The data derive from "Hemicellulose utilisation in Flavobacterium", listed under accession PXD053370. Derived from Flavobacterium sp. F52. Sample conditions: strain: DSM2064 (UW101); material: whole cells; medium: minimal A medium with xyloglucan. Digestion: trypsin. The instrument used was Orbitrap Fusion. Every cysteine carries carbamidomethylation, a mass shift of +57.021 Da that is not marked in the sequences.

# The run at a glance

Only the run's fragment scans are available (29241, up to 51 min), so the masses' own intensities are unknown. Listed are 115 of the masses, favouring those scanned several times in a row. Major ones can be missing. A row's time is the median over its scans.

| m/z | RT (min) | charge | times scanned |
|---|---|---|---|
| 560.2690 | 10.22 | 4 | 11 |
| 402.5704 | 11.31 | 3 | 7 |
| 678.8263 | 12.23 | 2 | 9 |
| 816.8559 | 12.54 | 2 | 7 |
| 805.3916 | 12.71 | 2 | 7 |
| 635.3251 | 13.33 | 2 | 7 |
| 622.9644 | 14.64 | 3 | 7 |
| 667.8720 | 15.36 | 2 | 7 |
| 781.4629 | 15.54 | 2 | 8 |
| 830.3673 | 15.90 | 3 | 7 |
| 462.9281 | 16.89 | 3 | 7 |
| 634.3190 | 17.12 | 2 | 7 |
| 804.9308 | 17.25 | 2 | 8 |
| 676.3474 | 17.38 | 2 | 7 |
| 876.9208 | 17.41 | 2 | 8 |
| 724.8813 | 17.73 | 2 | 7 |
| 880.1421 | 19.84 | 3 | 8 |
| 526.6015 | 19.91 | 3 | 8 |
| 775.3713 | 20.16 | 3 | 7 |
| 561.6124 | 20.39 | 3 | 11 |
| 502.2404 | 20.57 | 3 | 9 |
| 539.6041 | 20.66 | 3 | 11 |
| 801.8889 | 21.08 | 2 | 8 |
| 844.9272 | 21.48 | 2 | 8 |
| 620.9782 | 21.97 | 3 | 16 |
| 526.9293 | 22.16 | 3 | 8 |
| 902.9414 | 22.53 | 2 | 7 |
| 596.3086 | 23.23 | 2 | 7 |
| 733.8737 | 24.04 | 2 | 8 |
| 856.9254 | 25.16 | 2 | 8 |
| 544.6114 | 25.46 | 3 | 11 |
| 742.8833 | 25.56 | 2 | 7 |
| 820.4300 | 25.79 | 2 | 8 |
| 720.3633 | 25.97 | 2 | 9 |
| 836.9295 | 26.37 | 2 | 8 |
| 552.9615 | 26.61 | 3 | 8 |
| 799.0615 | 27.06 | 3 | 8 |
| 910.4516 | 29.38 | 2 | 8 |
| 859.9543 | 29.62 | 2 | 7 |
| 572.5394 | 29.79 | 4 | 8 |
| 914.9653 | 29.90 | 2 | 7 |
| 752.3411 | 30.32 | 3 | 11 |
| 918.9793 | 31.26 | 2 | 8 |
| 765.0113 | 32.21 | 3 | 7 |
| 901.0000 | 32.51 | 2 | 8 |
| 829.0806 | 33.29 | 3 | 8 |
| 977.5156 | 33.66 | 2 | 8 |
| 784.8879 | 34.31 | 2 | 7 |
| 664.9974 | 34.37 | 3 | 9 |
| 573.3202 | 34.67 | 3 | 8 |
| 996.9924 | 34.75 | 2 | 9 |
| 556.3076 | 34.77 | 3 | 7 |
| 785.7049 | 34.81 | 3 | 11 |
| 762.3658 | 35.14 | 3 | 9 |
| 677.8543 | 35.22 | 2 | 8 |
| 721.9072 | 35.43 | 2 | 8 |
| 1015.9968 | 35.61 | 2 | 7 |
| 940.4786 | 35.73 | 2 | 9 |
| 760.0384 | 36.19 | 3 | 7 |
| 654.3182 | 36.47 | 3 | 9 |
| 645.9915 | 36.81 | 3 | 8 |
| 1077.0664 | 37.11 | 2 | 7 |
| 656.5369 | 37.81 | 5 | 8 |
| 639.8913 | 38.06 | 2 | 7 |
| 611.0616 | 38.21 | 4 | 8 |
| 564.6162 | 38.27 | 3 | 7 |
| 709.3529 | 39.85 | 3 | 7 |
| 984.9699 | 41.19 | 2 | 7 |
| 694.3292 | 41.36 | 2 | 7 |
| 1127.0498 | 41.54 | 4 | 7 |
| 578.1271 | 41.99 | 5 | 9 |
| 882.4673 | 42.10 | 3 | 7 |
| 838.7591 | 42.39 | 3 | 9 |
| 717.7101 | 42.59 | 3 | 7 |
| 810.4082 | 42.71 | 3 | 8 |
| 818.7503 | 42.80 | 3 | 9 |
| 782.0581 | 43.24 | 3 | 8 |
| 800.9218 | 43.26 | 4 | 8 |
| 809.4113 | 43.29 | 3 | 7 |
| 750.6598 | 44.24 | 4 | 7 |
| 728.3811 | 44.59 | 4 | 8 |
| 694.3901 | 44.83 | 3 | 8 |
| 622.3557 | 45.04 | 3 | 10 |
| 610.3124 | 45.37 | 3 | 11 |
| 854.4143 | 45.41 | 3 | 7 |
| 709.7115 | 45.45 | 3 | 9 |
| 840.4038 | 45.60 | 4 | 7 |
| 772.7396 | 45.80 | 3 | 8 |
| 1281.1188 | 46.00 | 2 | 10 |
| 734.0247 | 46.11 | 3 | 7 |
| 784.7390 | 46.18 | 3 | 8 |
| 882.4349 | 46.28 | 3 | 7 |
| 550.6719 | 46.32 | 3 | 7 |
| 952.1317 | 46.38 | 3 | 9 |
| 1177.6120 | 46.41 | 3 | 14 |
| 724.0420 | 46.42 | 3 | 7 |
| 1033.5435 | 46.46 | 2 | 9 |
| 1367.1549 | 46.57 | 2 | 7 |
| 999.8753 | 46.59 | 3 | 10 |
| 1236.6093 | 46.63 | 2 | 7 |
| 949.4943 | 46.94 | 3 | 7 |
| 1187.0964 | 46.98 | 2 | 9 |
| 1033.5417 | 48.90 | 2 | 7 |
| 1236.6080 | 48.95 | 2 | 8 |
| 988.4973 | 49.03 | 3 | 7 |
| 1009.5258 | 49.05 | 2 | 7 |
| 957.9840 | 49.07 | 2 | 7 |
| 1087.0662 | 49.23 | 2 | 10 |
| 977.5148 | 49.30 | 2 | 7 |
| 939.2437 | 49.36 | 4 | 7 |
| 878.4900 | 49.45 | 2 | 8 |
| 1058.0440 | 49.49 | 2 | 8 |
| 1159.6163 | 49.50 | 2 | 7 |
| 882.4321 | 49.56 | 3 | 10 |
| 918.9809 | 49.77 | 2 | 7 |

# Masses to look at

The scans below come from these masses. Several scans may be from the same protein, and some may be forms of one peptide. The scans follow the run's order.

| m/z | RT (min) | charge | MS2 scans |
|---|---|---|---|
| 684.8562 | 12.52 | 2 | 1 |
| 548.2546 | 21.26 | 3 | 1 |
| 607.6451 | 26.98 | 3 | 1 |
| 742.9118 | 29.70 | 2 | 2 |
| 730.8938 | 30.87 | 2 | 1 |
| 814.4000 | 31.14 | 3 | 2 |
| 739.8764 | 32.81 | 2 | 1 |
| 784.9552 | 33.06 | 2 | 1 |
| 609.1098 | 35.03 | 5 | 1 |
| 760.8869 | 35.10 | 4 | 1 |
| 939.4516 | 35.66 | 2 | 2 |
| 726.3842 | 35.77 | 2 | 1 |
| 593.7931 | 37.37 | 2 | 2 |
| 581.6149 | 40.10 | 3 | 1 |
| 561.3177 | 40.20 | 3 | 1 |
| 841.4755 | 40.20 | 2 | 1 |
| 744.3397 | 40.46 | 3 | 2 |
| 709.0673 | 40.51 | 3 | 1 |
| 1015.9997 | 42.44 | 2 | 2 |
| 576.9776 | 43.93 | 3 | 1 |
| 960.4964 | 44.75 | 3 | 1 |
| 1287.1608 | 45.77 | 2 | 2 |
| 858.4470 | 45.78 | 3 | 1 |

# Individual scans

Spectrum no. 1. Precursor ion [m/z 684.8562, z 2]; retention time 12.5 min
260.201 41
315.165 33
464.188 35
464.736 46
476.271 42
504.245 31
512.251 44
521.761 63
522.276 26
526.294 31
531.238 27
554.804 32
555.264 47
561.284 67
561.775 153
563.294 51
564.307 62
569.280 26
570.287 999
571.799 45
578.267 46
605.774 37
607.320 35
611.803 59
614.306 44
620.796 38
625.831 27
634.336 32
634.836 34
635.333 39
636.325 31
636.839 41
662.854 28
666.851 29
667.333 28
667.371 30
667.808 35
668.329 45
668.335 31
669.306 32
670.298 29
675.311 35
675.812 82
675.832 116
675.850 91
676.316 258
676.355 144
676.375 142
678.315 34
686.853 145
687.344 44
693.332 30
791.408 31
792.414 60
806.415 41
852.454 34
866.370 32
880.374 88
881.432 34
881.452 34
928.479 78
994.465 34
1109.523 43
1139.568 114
What each peak is: y2 at 260.201, y4 at 476.271, y7 at 791.408, y8 at 928.479, y8(2+) at 464.736, y9(2+) at 521.761, y10 at 1139.568, y10(2+) at 570.287, y11(2+) at 634.336, b6 at 693.332, b7 at 806.415, b10 at 1109.523, b10(2+) at 555.264, b11(2+) at 611.803, y10-17(2+) at 561.775, b5-17 at 561.284, p-18(2+) at 675.850, int(PNHD) at 464.188, y11(2+) M+1 at 634.836, y11(2+) M+2 at 635.333, p-18(2+) M+1 at 676.355
Match: TKPNHDISTDLK
ID confidence: 99%

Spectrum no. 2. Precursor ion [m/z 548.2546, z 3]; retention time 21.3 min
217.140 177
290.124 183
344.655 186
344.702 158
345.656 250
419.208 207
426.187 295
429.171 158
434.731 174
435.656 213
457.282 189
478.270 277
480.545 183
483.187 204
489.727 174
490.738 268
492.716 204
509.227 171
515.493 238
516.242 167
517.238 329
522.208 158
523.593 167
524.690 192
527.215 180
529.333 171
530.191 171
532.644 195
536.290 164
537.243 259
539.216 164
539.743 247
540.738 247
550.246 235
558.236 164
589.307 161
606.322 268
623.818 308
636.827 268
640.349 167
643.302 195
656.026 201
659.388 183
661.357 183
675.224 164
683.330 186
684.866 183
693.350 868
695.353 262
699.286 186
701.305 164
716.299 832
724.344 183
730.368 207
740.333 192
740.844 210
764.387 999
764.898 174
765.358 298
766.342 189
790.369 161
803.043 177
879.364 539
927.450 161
What each peak is: y4 at 478.270, y5 at 606.322, y6 at 693.350, y7 at 764.387, y8 at 927.450, y13(2+) at 740.333, b4 at 530.191, b6 at 716.299, b7 at 879.364, y5-17 at 589.307, b6-17 at 699.286
Match: YDNHSVYASQFSPK
ID confidence: 99%

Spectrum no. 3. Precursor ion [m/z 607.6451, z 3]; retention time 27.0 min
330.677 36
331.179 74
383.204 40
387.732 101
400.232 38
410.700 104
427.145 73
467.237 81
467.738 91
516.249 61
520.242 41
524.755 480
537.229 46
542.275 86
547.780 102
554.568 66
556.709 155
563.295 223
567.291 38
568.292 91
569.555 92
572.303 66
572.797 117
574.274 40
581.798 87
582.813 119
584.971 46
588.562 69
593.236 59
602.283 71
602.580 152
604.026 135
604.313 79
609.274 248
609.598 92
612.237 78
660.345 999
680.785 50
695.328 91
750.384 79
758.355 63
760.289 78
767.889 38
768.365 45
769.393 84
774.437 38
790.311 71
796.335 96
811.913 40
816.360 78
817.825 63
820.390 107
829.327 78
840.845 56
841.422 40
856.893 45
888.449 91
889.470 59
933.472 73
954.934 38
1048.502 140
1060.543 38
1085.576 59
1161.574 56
What each peak is: y3 at 400.232, y4 at 563.295, y5 at 660.345, y5(2+) at 330.677, y7 at 888.449, y12(2+) at 695.328, b7 at 820.390, b7(2+) at 410.700, b8 at 933.472, b8(2+) at 467.237, b9 at 1048.502, b9(2+) at 524.755, b10 at 1161.574, y3-17 at 383.204, b9-17(2+) at 516.249, b10-18(2+) at 572.303, b8(2+) M+1 at 467.738
Match: KRFDESGIDIPYPQR
ID confidence: 99%

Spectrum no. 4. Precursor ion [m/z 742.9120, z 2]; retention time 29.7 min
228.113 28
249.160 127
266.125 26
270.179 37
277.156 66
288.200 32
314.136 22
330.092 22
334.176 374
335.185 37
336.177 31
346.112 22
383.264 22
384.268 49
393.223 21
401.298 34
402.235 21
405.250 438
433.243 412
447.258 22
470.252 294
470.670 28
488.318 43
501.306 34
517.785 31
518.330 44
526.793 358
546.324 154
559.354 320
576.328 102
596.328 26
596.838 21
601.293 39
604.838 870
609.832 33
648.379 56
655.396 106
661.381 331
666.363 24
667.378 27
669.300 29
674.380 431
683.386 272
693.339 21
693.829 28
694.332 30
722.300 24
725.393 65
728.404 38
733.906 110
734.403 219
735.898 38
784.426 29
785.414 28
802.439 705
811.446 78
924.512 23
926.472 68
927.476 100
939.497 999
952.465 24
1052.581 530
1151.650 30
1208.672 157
What each peak is: y2 at 288.200, y4 at 488.318, y5 at 559.354, y6 at 674.380, y7 at 802.439, y8 at 939.497, y8(2+) at 470.252, y9 at 1052.581, y9(2+) at 526.793, y10 at 1151.650, y10(2+) at 576.328, y11 at 1208.672, y11(2+) at 604.838, y12(2+) at 661.381, b2 at 277.156, b3 at 334.176, b4 at 433.243, b5 at 546.324, b6 at 683.386, b7 at 811.446, b8 at 926.472, y7-18 at 784.426, y7-17 at 785.414, y9-18(2+) at 517.785, y11-17(2+) at 596.328, a2 at 249.160, a4 at 405.250, a5 at 518.330, p-18(2+) at 733.906, p-17(2+) at 734.403, int(HQ) at 266.125, int(LGV) at 270.179, int(LGVI) at 383.264
Match: YLGVIHQDASLLR
ID confidence: 99%

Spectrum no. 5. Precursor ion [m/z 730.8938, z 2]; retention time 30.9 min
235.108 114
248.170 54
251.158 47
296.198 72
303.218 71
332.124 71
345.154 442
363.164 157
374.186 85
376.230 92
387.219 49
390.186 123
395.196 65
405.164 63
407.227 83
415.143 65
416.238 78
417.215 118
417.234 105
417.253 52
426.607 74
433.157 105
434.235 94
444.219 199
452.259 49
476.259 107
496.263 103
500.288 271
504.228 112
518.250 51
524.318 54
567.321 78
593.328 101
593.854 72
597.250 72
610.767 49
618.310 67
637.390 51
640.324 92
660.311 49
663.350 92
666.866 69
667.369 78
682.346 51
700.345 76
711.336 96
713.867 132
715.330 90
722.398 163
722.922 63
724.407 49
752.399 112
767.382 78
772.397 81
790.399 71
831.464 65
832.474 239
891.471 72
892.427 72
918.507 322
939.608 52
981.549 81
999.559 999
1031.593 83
What each peak is: y5 at 637.390, y7 at 831.464, y7(2+) at 416.238, y9 at 999.559, y9(2+) at 500.288, y11(2+) at 593.328, y12(2+) at 666.866, b4 at 363.164, b8 at 767.382, y9-18 at 981.549, b4-18 at 345.154, b5-18 at 444.219, int(FS) at 235.108, int(PAHGL) at 476.259, y12(2+) M+1 at 667.369
Match: AGFSVPAHGLYLTK
ID confidence: 99%

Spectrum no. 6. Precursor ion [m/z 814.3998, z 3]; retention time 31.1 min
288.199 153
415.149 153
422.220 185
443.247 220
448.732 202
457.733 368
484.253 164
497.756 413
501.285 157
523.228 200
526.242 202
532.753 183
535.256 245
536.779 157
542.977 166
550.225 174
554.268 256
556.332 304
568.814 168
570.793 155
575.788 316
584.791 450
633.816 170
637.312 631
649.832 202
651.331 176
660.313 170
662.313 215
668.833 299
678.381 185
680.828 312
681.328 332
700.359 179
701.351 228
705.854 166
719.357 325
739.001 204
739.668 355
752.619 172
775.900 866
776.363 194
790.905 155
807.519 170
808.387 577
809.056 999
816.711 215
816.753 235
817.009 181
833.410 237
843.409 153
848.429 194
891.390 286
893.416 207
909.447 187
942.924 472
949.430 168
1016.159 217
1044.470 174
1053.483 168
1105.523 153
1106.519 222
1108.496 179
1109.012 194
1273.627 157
What each peak is: y6 at 776.363, y7 at 891.390, y9 at 1105.523, y11 at 1273.627, y11(2+) at 637.312, y12(2+) at 680.828, b8(2+) at 497.756, b10(2+) at 584.791, b12(2+) at 668.833, b13(2+) at 719.357, b14(2+) at 775.900, b15(2+) at 833.410, b4-18 at 501.285, b9-17(2+) at 532.753, b10-18(2+) at 575.788, b12-17(2+) at 660.313, p-18(3+) at 808.387, y12(2+) M+1 at 681.328
Match: RAYKDNFVSSPATIDNIMNER
ID confidence: 90%

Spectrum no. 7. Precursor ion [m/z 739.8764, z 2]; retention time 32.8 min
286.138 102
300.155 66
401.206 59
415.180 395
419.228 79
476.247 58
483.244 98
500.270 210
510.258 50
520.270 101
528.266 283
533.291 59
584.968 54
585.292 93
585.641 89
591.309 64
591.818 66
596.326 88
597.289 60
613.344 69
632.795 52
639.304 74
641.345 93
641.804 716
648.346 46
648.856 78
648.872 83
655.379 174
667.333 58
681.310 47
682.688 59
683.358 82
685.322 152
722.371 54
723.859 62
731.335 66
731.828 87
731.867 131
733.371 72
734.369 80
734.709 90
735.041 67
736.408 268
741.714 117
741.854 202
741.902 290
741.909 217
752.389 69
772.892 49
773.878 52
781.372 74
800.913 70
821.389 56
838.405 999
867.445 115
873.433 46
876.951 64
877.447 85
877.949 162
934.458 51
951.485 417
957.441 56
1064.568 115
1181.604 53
What each peak is: y4 at 419.228, y5 at 520.270, y6 at 667.333, y7 at 781.372, y8 at 838.405, y9 at 951.485, y9(2+) at 476.247, y10 at 1064.568, b3 at 286.138, b4 at 415.180, b5 at 528.266, b6 at 641.345, y4-18 at 401.206, y9-17 at 934.458, b5-18 at 510.258, a5 at 500.270, int(GEL) at 300.155
Match: LDGELIGNFTSQGK
ID confidence: 99%
From: Integral membrane protein CcmA involved in cell shape determination (NU08_0648, A0A444W2G8, Flavobacterium anhuiense)

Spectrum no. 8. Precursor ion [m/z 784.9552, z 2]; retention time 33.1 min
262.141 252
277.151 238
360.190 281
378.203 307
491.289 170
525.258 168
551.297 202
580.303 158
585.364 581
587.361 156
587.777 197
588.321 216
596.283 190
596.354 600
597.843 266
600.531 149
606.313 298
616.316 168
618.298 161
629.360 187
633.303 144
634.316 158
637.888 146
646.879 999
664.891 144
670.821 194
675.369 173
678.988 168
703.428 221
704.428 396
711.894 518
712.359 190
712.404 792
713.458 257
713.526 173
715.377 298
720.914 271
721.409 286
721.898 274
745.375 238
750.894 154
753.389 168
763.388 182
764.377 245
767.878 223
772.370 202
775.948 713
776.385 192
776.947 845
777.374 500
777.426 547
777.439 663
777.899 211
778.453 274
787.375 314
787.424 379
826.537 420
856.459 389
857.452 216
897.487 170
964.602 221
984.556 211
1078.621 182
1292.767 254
What each peak is: y2 at 262.141, y5 at 585.364, y6 at 713.458, y7 at 826.537, y9 at 1078.621, y10(2+) at 596.354, y11 at 1292.767, y11(2+) at 646.879, y12(2+) at 703.428, b2 at 277.151, b3 at 378.203, b4 at 491.289, b5 at 606.313, b7 at 856.459, b8 at 984.556, b10(2+) at 597.843, b12(2+) at 711.894, y10-18(2+) at 587.361, y11-18(2+) at 637.888, b3-18 at 360.190, p-18(2+) at 775.948
Match: YLTLDHIKPLLDK
ID confidence: 99%
From: Peptidase M14, carboxypeptidase A (NU08_2292, A0A444VYY3, Flavobacterium anhuiense)

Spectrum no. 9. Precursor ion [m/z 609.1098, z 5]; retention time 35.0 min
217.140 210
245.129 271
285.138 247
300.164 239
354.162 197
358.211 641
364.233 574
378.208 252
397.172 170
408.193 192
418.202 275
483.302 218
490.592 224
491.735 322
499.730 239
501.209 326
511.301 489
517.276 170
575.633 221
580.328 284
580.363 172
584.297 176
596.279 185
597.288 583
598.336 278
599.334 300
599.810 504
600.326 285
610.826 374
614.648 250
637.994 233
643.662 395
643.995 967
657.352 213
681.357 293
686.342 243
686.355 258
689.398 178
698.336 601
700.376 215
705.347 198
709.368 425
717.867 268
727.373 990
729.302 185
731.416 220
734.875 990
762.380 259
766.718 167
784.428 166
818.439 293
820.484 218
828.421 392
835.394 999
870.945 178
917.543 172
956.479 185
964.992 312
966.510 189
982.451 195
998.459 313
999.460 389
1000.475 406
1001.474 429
What each peak is: y5 at 597.288, y6 at 698.336, y7 at 835.394, y7(2+) at 418.202, y8 at 998.459, y8(2+) at 499.730, y11(2+) at 686.355, y12(2+) at 734.875, y15(2+) at 870.945, y16(3+) at 614.648, y17(2+) at 964.992, y17(3+) at 643.662, y18(3+) at 681.357, y19(3+) at 700.376, b3 at 364.233, b4 at 511.301, b5 at 598.336, b6 at 727.373, b7 at 828.421, b9 at 1000.475, y14-18(2+) at 818.439, y17-17(2+) at 956.479, b5-18 at 580.328, b6-18 at 709.368, b9-18 at 982.451, b9-18(2+) at 491.735, int(PF) at 245.129, int(PFI) at 358.211, int(HFSE) at 501.209, y8 M+1 at 999.460, b9 M+1 at 1001.474
Match: LIHFSETN[Deamidated]GLSTSGKPFIIYHTYDTAK
ID confidence: 95%

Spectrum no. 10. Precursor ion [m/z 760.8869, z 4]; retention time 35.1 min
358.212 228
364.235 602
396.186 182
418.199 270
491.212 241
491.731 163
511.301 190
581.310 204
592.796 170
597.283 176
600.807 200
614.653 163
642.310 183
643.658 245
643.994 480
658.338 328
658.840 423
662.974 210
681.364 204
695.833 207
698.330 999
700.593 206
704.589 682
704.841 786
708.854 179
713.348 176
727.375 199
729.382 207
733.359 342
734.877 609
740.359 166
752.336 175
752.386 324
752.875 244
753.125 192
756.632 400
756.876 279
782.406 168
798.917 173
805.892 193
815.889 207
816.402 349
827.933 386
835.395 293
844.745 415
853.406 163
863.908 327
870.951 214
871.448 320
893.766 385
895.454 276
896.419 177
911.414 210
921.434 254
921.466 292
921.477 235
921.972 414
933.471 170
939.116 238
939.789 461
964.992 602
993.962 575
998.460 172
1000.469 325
Relative to scan 9, this peptide measures about 0.99 Da lighter. Shared peaks include scan 9's y7(2+), y8, y12(2+), y15(2+), y16(3+), y17(2+), y17(3+) and y18(3+).
What each peak is: y5 at 597.283, y6 at 698.330, y7 at 835.395, y7(2+) at 418.199, y8 at 998.460, y12(2+) at 734.877, y13(2+) at 798.917, y15(2+) at 870.951, y16(2+) at 921.477, y16(3+) at 614.653, y17(2+) at 964.992, y17(3+) at 643.658, y18(3+) at 681.364, b3 at 364.235, b4 at 511.301, b6 at 727.375, y8-17(2+) at 491.212, b9-17(2+) at 491.731, b12-17(2+) at 642.310, p-17(4+) at 756.632, int(PFI) at 358.212, y17(3+) M+1 at 643.994, y15(2+) M+1 at 871.448, y16(2+) M+1 at 921.972
Match: LIHFSETNGLSTSGKPFIIYHTYDTAK
ID confidence: 99%

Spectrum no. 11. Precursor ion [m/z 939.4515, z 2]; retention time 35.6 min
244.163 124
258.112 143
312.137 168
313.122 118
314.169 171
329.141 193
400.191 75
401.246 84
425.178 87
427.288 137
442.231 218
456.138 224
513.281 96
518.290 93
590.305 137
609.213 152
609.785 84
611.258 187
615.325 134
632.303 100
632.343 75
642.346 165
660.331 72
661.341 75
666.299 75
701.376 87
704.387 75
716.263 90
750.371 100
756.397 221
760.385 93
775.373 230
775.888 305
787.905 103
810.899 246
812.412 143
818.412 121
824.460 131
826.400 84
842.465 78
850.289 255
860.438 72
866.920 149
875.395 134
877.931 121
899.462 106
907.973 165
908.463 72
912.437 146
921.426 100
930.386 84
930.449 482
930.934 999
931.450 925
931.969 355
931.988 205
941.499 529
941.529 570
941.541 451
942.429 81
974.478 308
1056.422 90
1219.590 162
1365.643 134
What each peak is: y6 at 818.412, y10(2+) at 609.785, y11 at 1365.643, y14(2+) at 810.899, b2 at 258.112, b3 at 329.141, b4 at 442.231, b6 at 660.331, b7 at 775.373, y15-17(2+) at 866.920, p-18(2+) at 930.449, p-17(2+) at 930.934, int(EAL) at 314.169
Match: QEALAFDLGDDWNQKK
ID confidence: 90%

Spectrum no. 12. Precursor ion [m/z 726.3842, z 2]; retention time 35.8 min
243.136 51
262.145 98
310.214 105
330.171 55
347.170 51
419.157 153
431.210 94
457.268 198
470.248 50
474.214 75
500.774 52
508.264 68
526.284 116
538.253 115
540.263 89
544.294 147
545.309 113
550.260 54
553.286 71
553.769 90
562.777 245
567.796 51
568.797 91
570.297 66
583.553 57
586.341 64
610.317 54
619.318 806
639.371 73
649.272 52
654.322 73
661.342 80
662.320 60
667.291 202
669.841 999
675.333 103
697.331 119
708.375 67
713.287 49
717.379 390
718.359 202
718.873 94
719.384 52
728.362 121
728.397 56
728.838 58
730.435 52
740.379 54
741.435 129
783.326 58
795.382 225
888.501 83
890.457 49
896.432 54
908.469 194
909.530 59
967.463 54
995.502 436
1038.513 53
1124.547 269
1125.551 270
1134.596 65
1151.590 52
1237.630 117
What each peak is: y4 at 538.253, y5 at 667.291, y6 at 795.382, y7 at 908.469, y8 at 995.502, y9 at 1124.547, y9(2+) at 562.777, y10 at 1237.630, y10(2+) at 619.318, y11(2+) at 669.841, b4 at 457.268, b5 at 544.294, y7-18 at 890.457, y9-18(2+) at 553.769, y10-18(2+) at 610.317, b3-18 at 310.214, b5-18 at 526.284, b6-18 at 639.371, p-18(2+) at 717.379, int(TIES) at 431.210, y9 M+1 at 1125.551
Match: ITIESLKEEFDK
ID confidence: 99%

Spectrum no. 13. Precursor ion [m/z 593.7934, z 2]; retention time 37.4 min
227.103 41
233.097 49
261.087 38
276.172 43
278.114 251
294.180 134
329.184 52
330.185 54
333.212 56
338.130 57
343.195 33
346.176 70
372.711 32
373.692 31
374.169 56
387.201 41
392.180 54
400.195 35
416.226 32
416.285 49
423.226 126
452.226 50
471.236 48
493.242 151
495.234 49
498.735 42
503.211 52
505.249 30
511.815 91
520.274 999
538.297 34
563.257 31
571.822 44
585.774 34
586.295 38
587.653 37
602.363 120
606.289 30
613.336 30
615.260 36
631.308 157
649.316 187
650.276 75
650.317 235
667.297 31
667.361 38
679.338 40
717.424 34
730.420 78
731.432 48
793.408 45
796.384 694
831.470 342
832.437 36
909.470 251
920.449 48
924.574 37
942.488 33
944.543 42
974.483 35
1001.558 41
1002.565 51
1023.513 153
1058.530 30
What each peak is: y2 at 294.180, y3 at 423.226, y4 at 520.274, y5 at 649.316, y6 at 796.384, y7 at 909.470, y8 at 1023.513, b2 at 278.114, y5-18 at 631.308, b2-17 at 261.087, b3-17 at 374.169, b5-17 at 650.276, int(EP) at 227.103, int(FEPE) at 503.211
Match: YNLFEPEFK
ID confidence: 99%

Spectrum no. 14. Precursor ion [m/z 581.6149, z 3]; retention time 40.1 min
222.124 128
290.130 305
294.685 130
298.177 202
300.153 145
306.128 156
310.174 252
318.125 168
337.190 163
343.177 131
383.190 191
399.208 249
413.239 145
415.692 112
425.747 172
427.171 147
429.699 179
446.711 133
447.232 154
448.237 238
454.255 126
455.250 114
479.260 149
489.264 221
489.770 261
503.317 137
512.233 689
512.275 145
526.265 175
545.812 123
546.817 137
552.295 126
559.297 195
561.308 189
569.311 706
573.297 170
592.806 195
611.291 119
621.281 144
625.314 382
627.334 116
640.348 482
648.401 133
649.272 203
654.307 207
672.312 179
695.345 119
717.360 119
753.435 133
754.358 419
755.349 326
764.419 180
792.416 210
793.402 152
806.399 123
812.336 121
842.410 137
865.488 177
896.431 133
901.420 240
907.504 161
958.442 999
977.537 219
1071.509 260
What each peak is: y2 at 310.174, y3 at 447.232, y6 at 754.358, y7 at 901.420, y8 at 958.442, y9 at 1071.509, y10(2+) at 592.806, y14(2+) at 806.399, b2 at 318.125, b6 at 672.312, b8 at 842.410, b6-18 at 654.307, a2 at 290.130
Match: MWGPSIIGFGSYHYK
ID confidence: 99%
From: YdhG-like domain-containing protein (BB050_02894, A0AAC9D5T6, Flavobacterium anhuiense)

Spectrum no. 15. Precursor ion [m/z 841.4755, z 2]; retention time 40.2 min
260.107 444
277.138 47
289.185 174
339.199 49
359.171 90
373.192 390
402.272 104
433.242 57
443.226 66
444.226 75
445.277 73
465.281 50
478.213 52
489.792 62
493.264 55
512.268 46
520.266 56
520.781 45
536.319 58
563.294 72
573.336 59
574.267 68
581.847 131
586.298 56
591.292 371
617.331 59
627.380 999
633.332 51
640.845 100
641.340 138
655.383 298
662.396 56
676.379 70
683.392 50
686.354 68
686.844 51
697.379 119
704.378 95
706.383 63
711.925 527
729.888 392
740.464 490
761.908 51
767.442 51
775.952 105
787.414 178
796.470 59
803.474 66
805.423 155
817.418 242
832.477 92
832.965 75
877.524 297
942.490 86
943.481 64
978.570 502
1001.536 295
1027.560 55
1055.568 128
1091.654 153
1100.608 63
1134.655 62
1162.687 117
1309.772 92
What each peak is: y3 at 289.185, y4 at 402.272, y6 at 627.380, y7 at 740.464, y8 at 877.524, y9 at 978.570, y9(2+) at 489.792, y10 at 1091.654, y11 at 1162.687, y11(2+) at 581.847, y12 at 1309.772, y12(2+) at 655.383, y13(2+) at 711.925, y14(2+) at 775.952, b2 at 260.107, b3 at 373.192, b4 at 520.266, b5 at 591.292, b6 at 704.378, b7 at 805.423, b8 at 942.490, b9 at 1055.568, b11(2+) at 640.845, b12(2+) at 697.379, y11-17(2+) at 573.336, y14-17(2+) at 767.442, b5-17 at 574.267, b7-18 at 787.414, a6 at 676.379, p-18(2+) at 832.477, p-17(2+) at 832.965, int(LPQ) at 339.199, int(FAIT) at 433.242, int(IFAI) at 445.277, int(ITHL) at 465.281, b11(2+) M+1 at 641.340
Match: MQIFAITHLPQIAAK
ID confidence: 99%
From: DNA repair protein RecN (SAMN02927916_2515, A0ABY0LRM6, Flavobacterium anhuiense)

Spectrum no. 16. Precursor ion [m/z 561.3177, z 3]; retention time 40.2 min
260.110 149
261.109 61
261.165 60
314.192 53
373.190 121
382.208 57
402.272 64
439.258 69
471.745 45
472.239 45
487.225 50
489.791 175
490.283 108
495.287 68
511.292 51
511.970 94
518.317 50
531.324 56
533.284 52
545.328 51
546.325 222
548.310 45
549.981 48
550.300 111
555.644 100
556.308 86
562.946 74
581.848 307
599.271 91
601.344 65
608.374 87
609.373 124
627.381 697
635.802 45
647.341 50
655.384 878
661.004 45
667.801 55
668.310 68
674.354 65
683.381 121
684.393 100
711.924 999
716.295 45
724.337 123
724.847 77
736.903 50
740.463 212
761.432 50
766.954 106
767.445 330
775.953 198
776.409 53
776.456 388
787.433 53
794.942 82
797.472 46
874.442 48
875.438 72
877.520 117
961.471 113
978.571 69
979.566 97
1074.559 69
The same neutral mass as scan 15, in a different charge state and at about the same time. The peaks in common include scan 15's y7, y8, y9, y9(2+), y11(2+), y12(2+), y13(2+) and y14(2+).
What each peak is: y4 at 402.272, y6 at 627.381, y6(2+) at 314.192, y7 at 740.463, y8 at 877.520, y8(2+) at 439.258, y9 at 978.571, y9(2+) at 489.791, y10(2+) at 546.325, y11(2+) at 581.848, y12(2+) at 655.384, y13(2+) at 711.924, y14(2+) at 775.953, b2 at 260.110, b3 at 373.190, b8(2+) at 471.745, y14-18(2+) at 766.954, y14-17(2+) at 767.445, p-17(3+) at 555.644
Match: MQIFAITHLPQIAAK
ID confidence: 99%
From: DNA repair protein RecN (SAMN02927916_2515, A0ABY0LRM6, Flavobacterium anhuiense)

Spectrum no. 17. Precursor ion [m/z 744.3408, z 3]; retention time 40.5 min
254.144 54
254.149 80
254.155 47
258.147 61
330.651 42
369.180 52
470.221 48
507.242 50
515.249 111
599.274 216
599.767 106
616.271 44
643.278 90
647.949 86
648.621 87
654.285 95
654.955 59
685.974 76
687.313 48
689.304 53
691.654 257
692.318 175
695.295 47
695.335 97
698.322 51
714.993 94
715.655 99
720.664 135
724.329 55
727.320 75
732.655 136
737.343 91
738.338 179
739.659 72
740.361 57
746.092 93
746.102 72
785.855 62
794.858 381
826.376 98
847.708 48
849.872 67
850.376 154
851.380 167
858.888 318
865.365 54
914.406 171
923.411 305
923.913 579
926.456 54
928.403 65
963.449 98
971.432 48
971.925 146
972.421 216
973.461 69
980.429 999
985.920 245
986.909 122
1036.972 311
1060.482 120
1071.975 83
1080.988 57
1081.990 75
What each peak is: y6 at 695.335, y7 at 826.376, y8 at 973.461, y9 at 1060.482, y10(2+) at 599.274, y12(2+) at 737.343, y13(2+) at 794.858, y14(2+) at 858.888, y15(2+) at 923.411, y16(2+) at 980.429, y17(2+) at 1036.972, y17(3+) at 691.654, y18(3+) at 720.664, b5 at 515.249, b16(2+) at 928.403, y2-17 at 258.147, y13-18(2+) at 785.855, y14-18(2+) at 849.872, y14-17(2+) at 850.376, y15-18(2+) at 914.406, y16-18(2+) at 971.432, y16-17(2+) at 971.925, y18-17(2+) at 1071.975, b3-18 at 254.149, b4-17 at 369.180, p-18(3+) at 738.338, y15(2+) M+1 at 923.913, y16-17(2+) M+1 at 972.421
Match: ASLNEQDYLHSFMSTMTQK
ID confidence: 99%
From: Methyl-accepting chemotaxis protein (SAMN02927916_2106, A0ABY0LR81, Flavobacterium anhuiense)

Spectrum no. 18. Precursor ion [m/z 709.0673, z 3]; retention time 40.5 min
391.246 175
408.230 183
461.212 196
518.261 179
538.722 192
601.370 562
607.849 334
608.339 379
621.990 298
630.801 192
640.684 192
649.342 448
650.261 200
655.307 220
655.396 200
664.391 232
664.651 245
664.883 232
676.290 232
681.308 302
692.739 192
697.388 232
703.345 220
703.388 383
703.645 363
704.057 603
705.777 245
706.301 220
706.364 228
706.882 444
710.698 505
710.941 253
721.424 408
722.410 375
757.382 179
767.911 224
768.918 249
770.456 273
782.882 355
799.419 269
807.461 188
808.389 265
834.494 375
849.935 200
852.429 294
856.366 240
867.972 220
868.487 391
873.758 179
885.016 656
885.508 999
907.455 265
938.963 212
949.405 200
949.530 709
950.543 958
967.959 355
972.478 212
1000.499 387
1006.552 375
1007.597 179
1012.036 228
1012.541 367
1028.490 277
What each peak is: y5 at 601.370, y10(2+) at 607.849, y11(2+) at 664.391, y13(2+) at 770.456, y14(2+) at 834.494, y15(2+) at 885.016, y16(2+) at 949.530, y17(2+) at 1006.552, b11(2+) at 649.342, b12(2+) at 706.364, b15(2+) at 867.972, p-17(3+) at 703.388
Match: LNETQVLLKEENIPIPFK
ID confidence: 99%

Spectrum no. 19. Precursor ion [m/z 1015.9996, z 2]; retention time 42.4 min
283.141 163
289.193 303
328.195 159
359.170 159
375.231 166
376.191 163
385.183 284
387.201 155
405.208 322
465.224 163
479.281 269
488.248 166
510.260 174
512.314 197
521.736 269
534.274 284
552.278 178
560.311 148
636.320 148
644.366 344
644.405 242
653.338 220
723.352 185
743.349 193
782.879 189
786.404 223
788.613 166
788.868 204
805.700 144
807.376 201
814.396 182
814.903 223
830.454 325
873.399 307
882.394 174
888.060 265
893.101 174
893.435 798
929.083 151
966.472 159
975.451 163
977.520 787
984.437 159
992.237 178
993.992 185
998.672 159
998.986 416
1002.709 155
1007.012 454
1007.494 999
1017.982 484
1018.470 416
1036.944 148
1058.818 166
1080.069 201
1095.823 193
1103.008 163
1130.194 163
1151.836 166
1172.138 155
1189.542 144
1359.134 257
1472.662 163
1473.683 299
What each peak is: y3 at 289.193, y6 at 644.366, y7 at 830.454, y8 at 977.520, y17(2+) at 966.472, b4 at 405.208, b5 at 552.278, b6 at 653.338, b8 at 882.394, b4-18 at 387.201, b5-18 at 534.274, p-18(2+) at 1007.012, p-17(2+) at 1007.494
Match: VFGTFTNDTAFWNQIAAK
ID confidence: 99%

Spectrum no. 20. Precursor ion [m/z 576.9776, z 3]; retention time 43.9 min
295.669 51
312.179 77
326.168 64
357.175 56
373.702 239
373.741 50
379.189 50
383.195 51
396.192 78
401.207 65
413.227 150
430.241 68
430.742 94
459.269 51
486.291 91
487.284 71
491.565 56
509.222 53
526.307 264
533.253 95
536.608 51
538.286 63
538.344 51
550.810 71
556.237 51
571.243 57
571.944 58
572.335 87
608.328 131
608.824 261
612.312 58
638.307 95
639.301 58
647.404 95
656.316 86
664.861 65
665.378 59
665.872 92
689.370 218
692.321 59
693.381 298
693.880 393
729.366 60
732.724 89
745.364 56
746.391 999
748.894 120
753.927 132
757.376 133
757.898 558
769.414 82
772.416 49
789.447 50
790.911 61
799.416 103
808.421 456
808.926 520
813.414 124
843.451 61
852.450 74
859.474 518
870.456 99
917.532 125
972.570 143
What each peak is: y2 at 312.179, y3 at 413.227, y4 at 526.307, y5 at 689.370, y6 at 746.391, y6(2+) at 373.702, y7 at 859.474, y7(2+) at 430.241, y8 at 972.570, y9(2+) at 550.810, y10(2+) at 608.328, y11(2+) at 664.861, y12(2+) at 693.381, y13(2+) at 757.898, y14(2+) at 808.421, b4 at 401.207, b7 at 757.376, b8 at 870.456, y3-17 at 396.192, y6-17 at 729.366, y13-18(2+) at 748.894, y14-18(2+) at 799.416, b3-18 at 326.168, b4-18 at 383.195, b8-18 at 852.450, b14-17(2+) at 769.414, int(IDQ) at 357.175, y12(2+) M+1 at 693.880, y14(2+) M+1 at 808.926
Match: LTEGIDQLLGYLTHR
ID confidence: 99%

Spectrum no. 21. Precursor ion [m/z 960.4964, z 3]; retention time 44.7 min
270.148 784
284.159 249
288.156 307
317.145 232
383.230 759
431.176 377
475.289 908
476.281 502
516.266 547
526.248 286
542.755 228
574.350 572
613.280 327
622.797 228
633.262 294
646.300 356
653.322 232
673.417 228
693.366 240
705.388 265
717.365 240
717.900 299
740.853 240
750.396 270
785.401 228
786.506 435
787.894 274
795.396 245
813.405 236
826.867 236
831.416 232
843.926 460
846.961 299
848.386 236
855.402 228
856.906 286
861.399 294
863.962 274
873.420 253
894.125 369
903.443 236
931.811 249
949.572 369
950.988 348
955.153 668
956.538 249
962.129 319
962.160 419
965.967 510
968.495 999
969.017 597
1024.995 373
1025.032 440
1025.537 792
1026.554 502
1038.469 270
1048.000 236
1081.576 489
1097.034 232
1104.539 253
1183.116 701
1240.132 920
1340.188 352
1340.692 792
What each peak is: y4 at 475.289, y5 at 574.350, y6 at 673.417, y7 at 786.506, y8 at 949.572, y12(2+) at 717.900, y16(2+) at 968.495, y17(2+) at 1025.032, y18(2+) at 1081.576, y21(2+) at 1240.132, y23(2+) at 1340.188, b3 at 288.156, b5 at 516.266, b8 at 831.416, b15(2+) at 843.926, b17(2+) at 965.967, b3-18 at 270.148, b4-18 at 383.230, b6-18 at 613.280, b8-18 at 813.405, b18-18(2+) at 1038.469, int(SIDD) at 431.176, y17(2+) M+1 at 1025.537, y23(2+) M+1 at 1340.692
Match: SISIDDSLLEDKEQLEDYLVVTLNK
ID confidence: 99%

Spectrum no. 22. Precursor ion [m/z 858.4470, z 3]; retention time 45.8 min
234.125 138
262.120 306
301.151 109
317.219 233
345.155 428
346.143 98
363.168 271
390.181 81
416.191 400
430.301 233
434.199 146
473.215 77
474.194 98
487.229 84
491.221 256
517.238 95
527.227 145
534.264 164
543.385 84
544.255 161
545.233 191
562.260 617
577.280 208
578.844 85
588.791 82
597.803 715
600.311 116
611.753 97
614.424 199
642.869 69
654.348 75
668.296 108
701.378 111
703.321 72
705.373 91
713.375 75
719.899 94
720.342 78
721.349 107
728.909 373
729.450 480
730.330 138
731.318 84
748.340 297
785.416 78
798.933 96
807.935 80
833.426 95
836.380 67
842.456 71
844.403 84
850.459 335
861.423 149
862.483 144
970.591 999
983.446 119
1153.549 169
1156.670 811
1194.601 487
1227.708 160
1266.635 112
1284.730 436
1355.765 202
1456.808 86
What each peak is: y7 at 705.373, y12 at 1194.601, y12(2+) at 597.803, y13(2+) at 654.348, b8 at 836.380, b9 at 983.446, b11 at 1153.549, b12 at 1266.635, y12-18(2+) at 588.791
Match: TPTSSFTNFLGLIPSAYASSLDGVK
ID confidence: 90%

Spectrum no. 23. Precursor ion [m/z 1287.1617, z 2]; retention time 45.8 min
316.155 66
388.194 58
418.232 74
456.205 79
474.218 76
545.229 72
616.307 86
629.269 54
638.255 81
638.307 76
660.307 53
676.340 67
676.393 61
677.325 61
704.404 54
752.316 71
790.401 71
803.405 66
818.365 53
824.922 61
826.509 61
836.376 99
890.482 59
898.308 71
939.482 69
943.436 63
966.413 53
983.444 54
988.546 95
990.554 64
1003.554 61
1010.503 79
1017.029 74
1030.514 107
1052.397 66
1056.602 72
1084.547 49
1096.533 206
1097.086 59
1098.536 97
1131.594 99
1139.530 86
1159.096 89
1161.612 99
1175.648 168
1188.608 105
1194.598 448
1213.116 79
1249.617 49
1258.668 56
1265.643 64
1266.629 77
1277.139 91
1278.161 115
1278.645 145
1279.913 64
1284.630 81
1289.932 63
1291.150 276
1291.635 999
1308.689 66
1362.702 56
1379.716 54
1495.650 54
Same neutral mass as scan 22, in a different charge state and at about the same time. Recurring here: that scan's b8, b9, b12 and y12.
What each peak is: y4 at 418.232, y9 at 939.482, y10 at 1010.503, y12 at 1194.598, b5 at 474.218, b8 at 836.376, b9 at 983.444, b10 at 1096.533, b12 at 1266.629, b13 at 1379.716, b5-18 at 456.205, b8-18 at 818.365, b9-17 at 966.413, b12-17 at 1249.617, b13-17 at 1362.702, p-18(2+) at 1278.161, p-17(2+) at 1278.645
Match: TPTSSFTNFLGLIPSAYASSLDGVK
ID confidence: 90%

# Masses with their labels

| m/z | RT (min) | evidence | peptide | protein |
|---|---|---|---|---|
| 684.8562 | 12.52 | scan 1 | TKPNHDISTDLK | - |
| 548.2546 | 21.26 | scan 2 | YDNHSVYASQFSPK | - |
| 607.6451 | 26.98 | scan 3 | KRFDESGIDIPYPQR | - |
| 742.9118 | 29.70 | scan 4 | YLGVIHQDASLLR | - |
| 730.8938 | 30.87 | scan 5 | AGFSVPAHGLYLTK | - |
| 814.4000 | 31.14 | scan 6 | RAYKDNFVSSPATIDNIMNER | - |
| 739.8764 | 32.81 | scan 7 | LDGELIGNFTSQGK | Integral membrane protein CcmA involved in cell shape determination (A0A444W2G8) |
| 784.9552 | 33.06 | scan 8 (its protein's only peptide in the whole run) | YLTLDHIKPLLDK | Peptidase M14, carboxypeptidase A (A0A444VYY3) (rests on one peptide) |
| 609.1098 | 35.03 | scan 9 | LIHFSETN[Deamidated]GLSTSGKPFIIYHTYDTAK | - |
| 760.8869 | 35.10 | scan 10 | LIHFSETNGLSTSGKPFIIYHTYDTAK | - |
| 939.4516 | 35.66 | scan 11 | QEALAFDLGDDWNQKK | - |
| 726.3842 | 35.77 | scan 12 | ITIESLKEEFDK | - |
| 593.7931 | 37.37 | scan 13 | YNLFEPEFK | - |
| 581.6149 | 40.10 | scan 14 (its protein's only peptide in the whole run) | MWGPSIIGFGSYHYK | YdhG-like domain-containing protein (A0AAC9D5T6) (rests on one peptide) |
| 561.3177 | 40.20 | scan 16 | MQIFAITHLPQIAAK | DNA repair protein RecN (A0ABY0LRM6) |
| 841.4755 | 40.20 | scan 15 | MQIFAITHLPQIAAK | DNA repair protein RecN (A0ABY0LRM6) |
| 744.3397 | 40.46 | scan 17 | ASLNEQDYLHSFMSTMTQK | Methyl-accepting chemotaxis protein (A0ABY0LR81) |
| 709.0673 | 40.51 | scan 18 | LNETQVLLKEENIPIPFK | - |
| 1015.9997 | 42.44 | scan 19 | VFGTFTNDTAFWNQIAAK | - |
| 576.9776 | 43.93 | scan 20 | LTEGIDQLLGYLTHR | - |
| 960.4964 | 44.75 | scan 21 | SISIDDSLLEDKEQLEDYLVVTLNK | - |
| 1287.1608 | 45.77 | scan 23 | TPTSSFTNFLGLIPSAYASSLDGVK | - |
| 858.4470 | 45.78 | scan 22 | TPTSSFTNFLGLIPSAYASSLDGVK | - |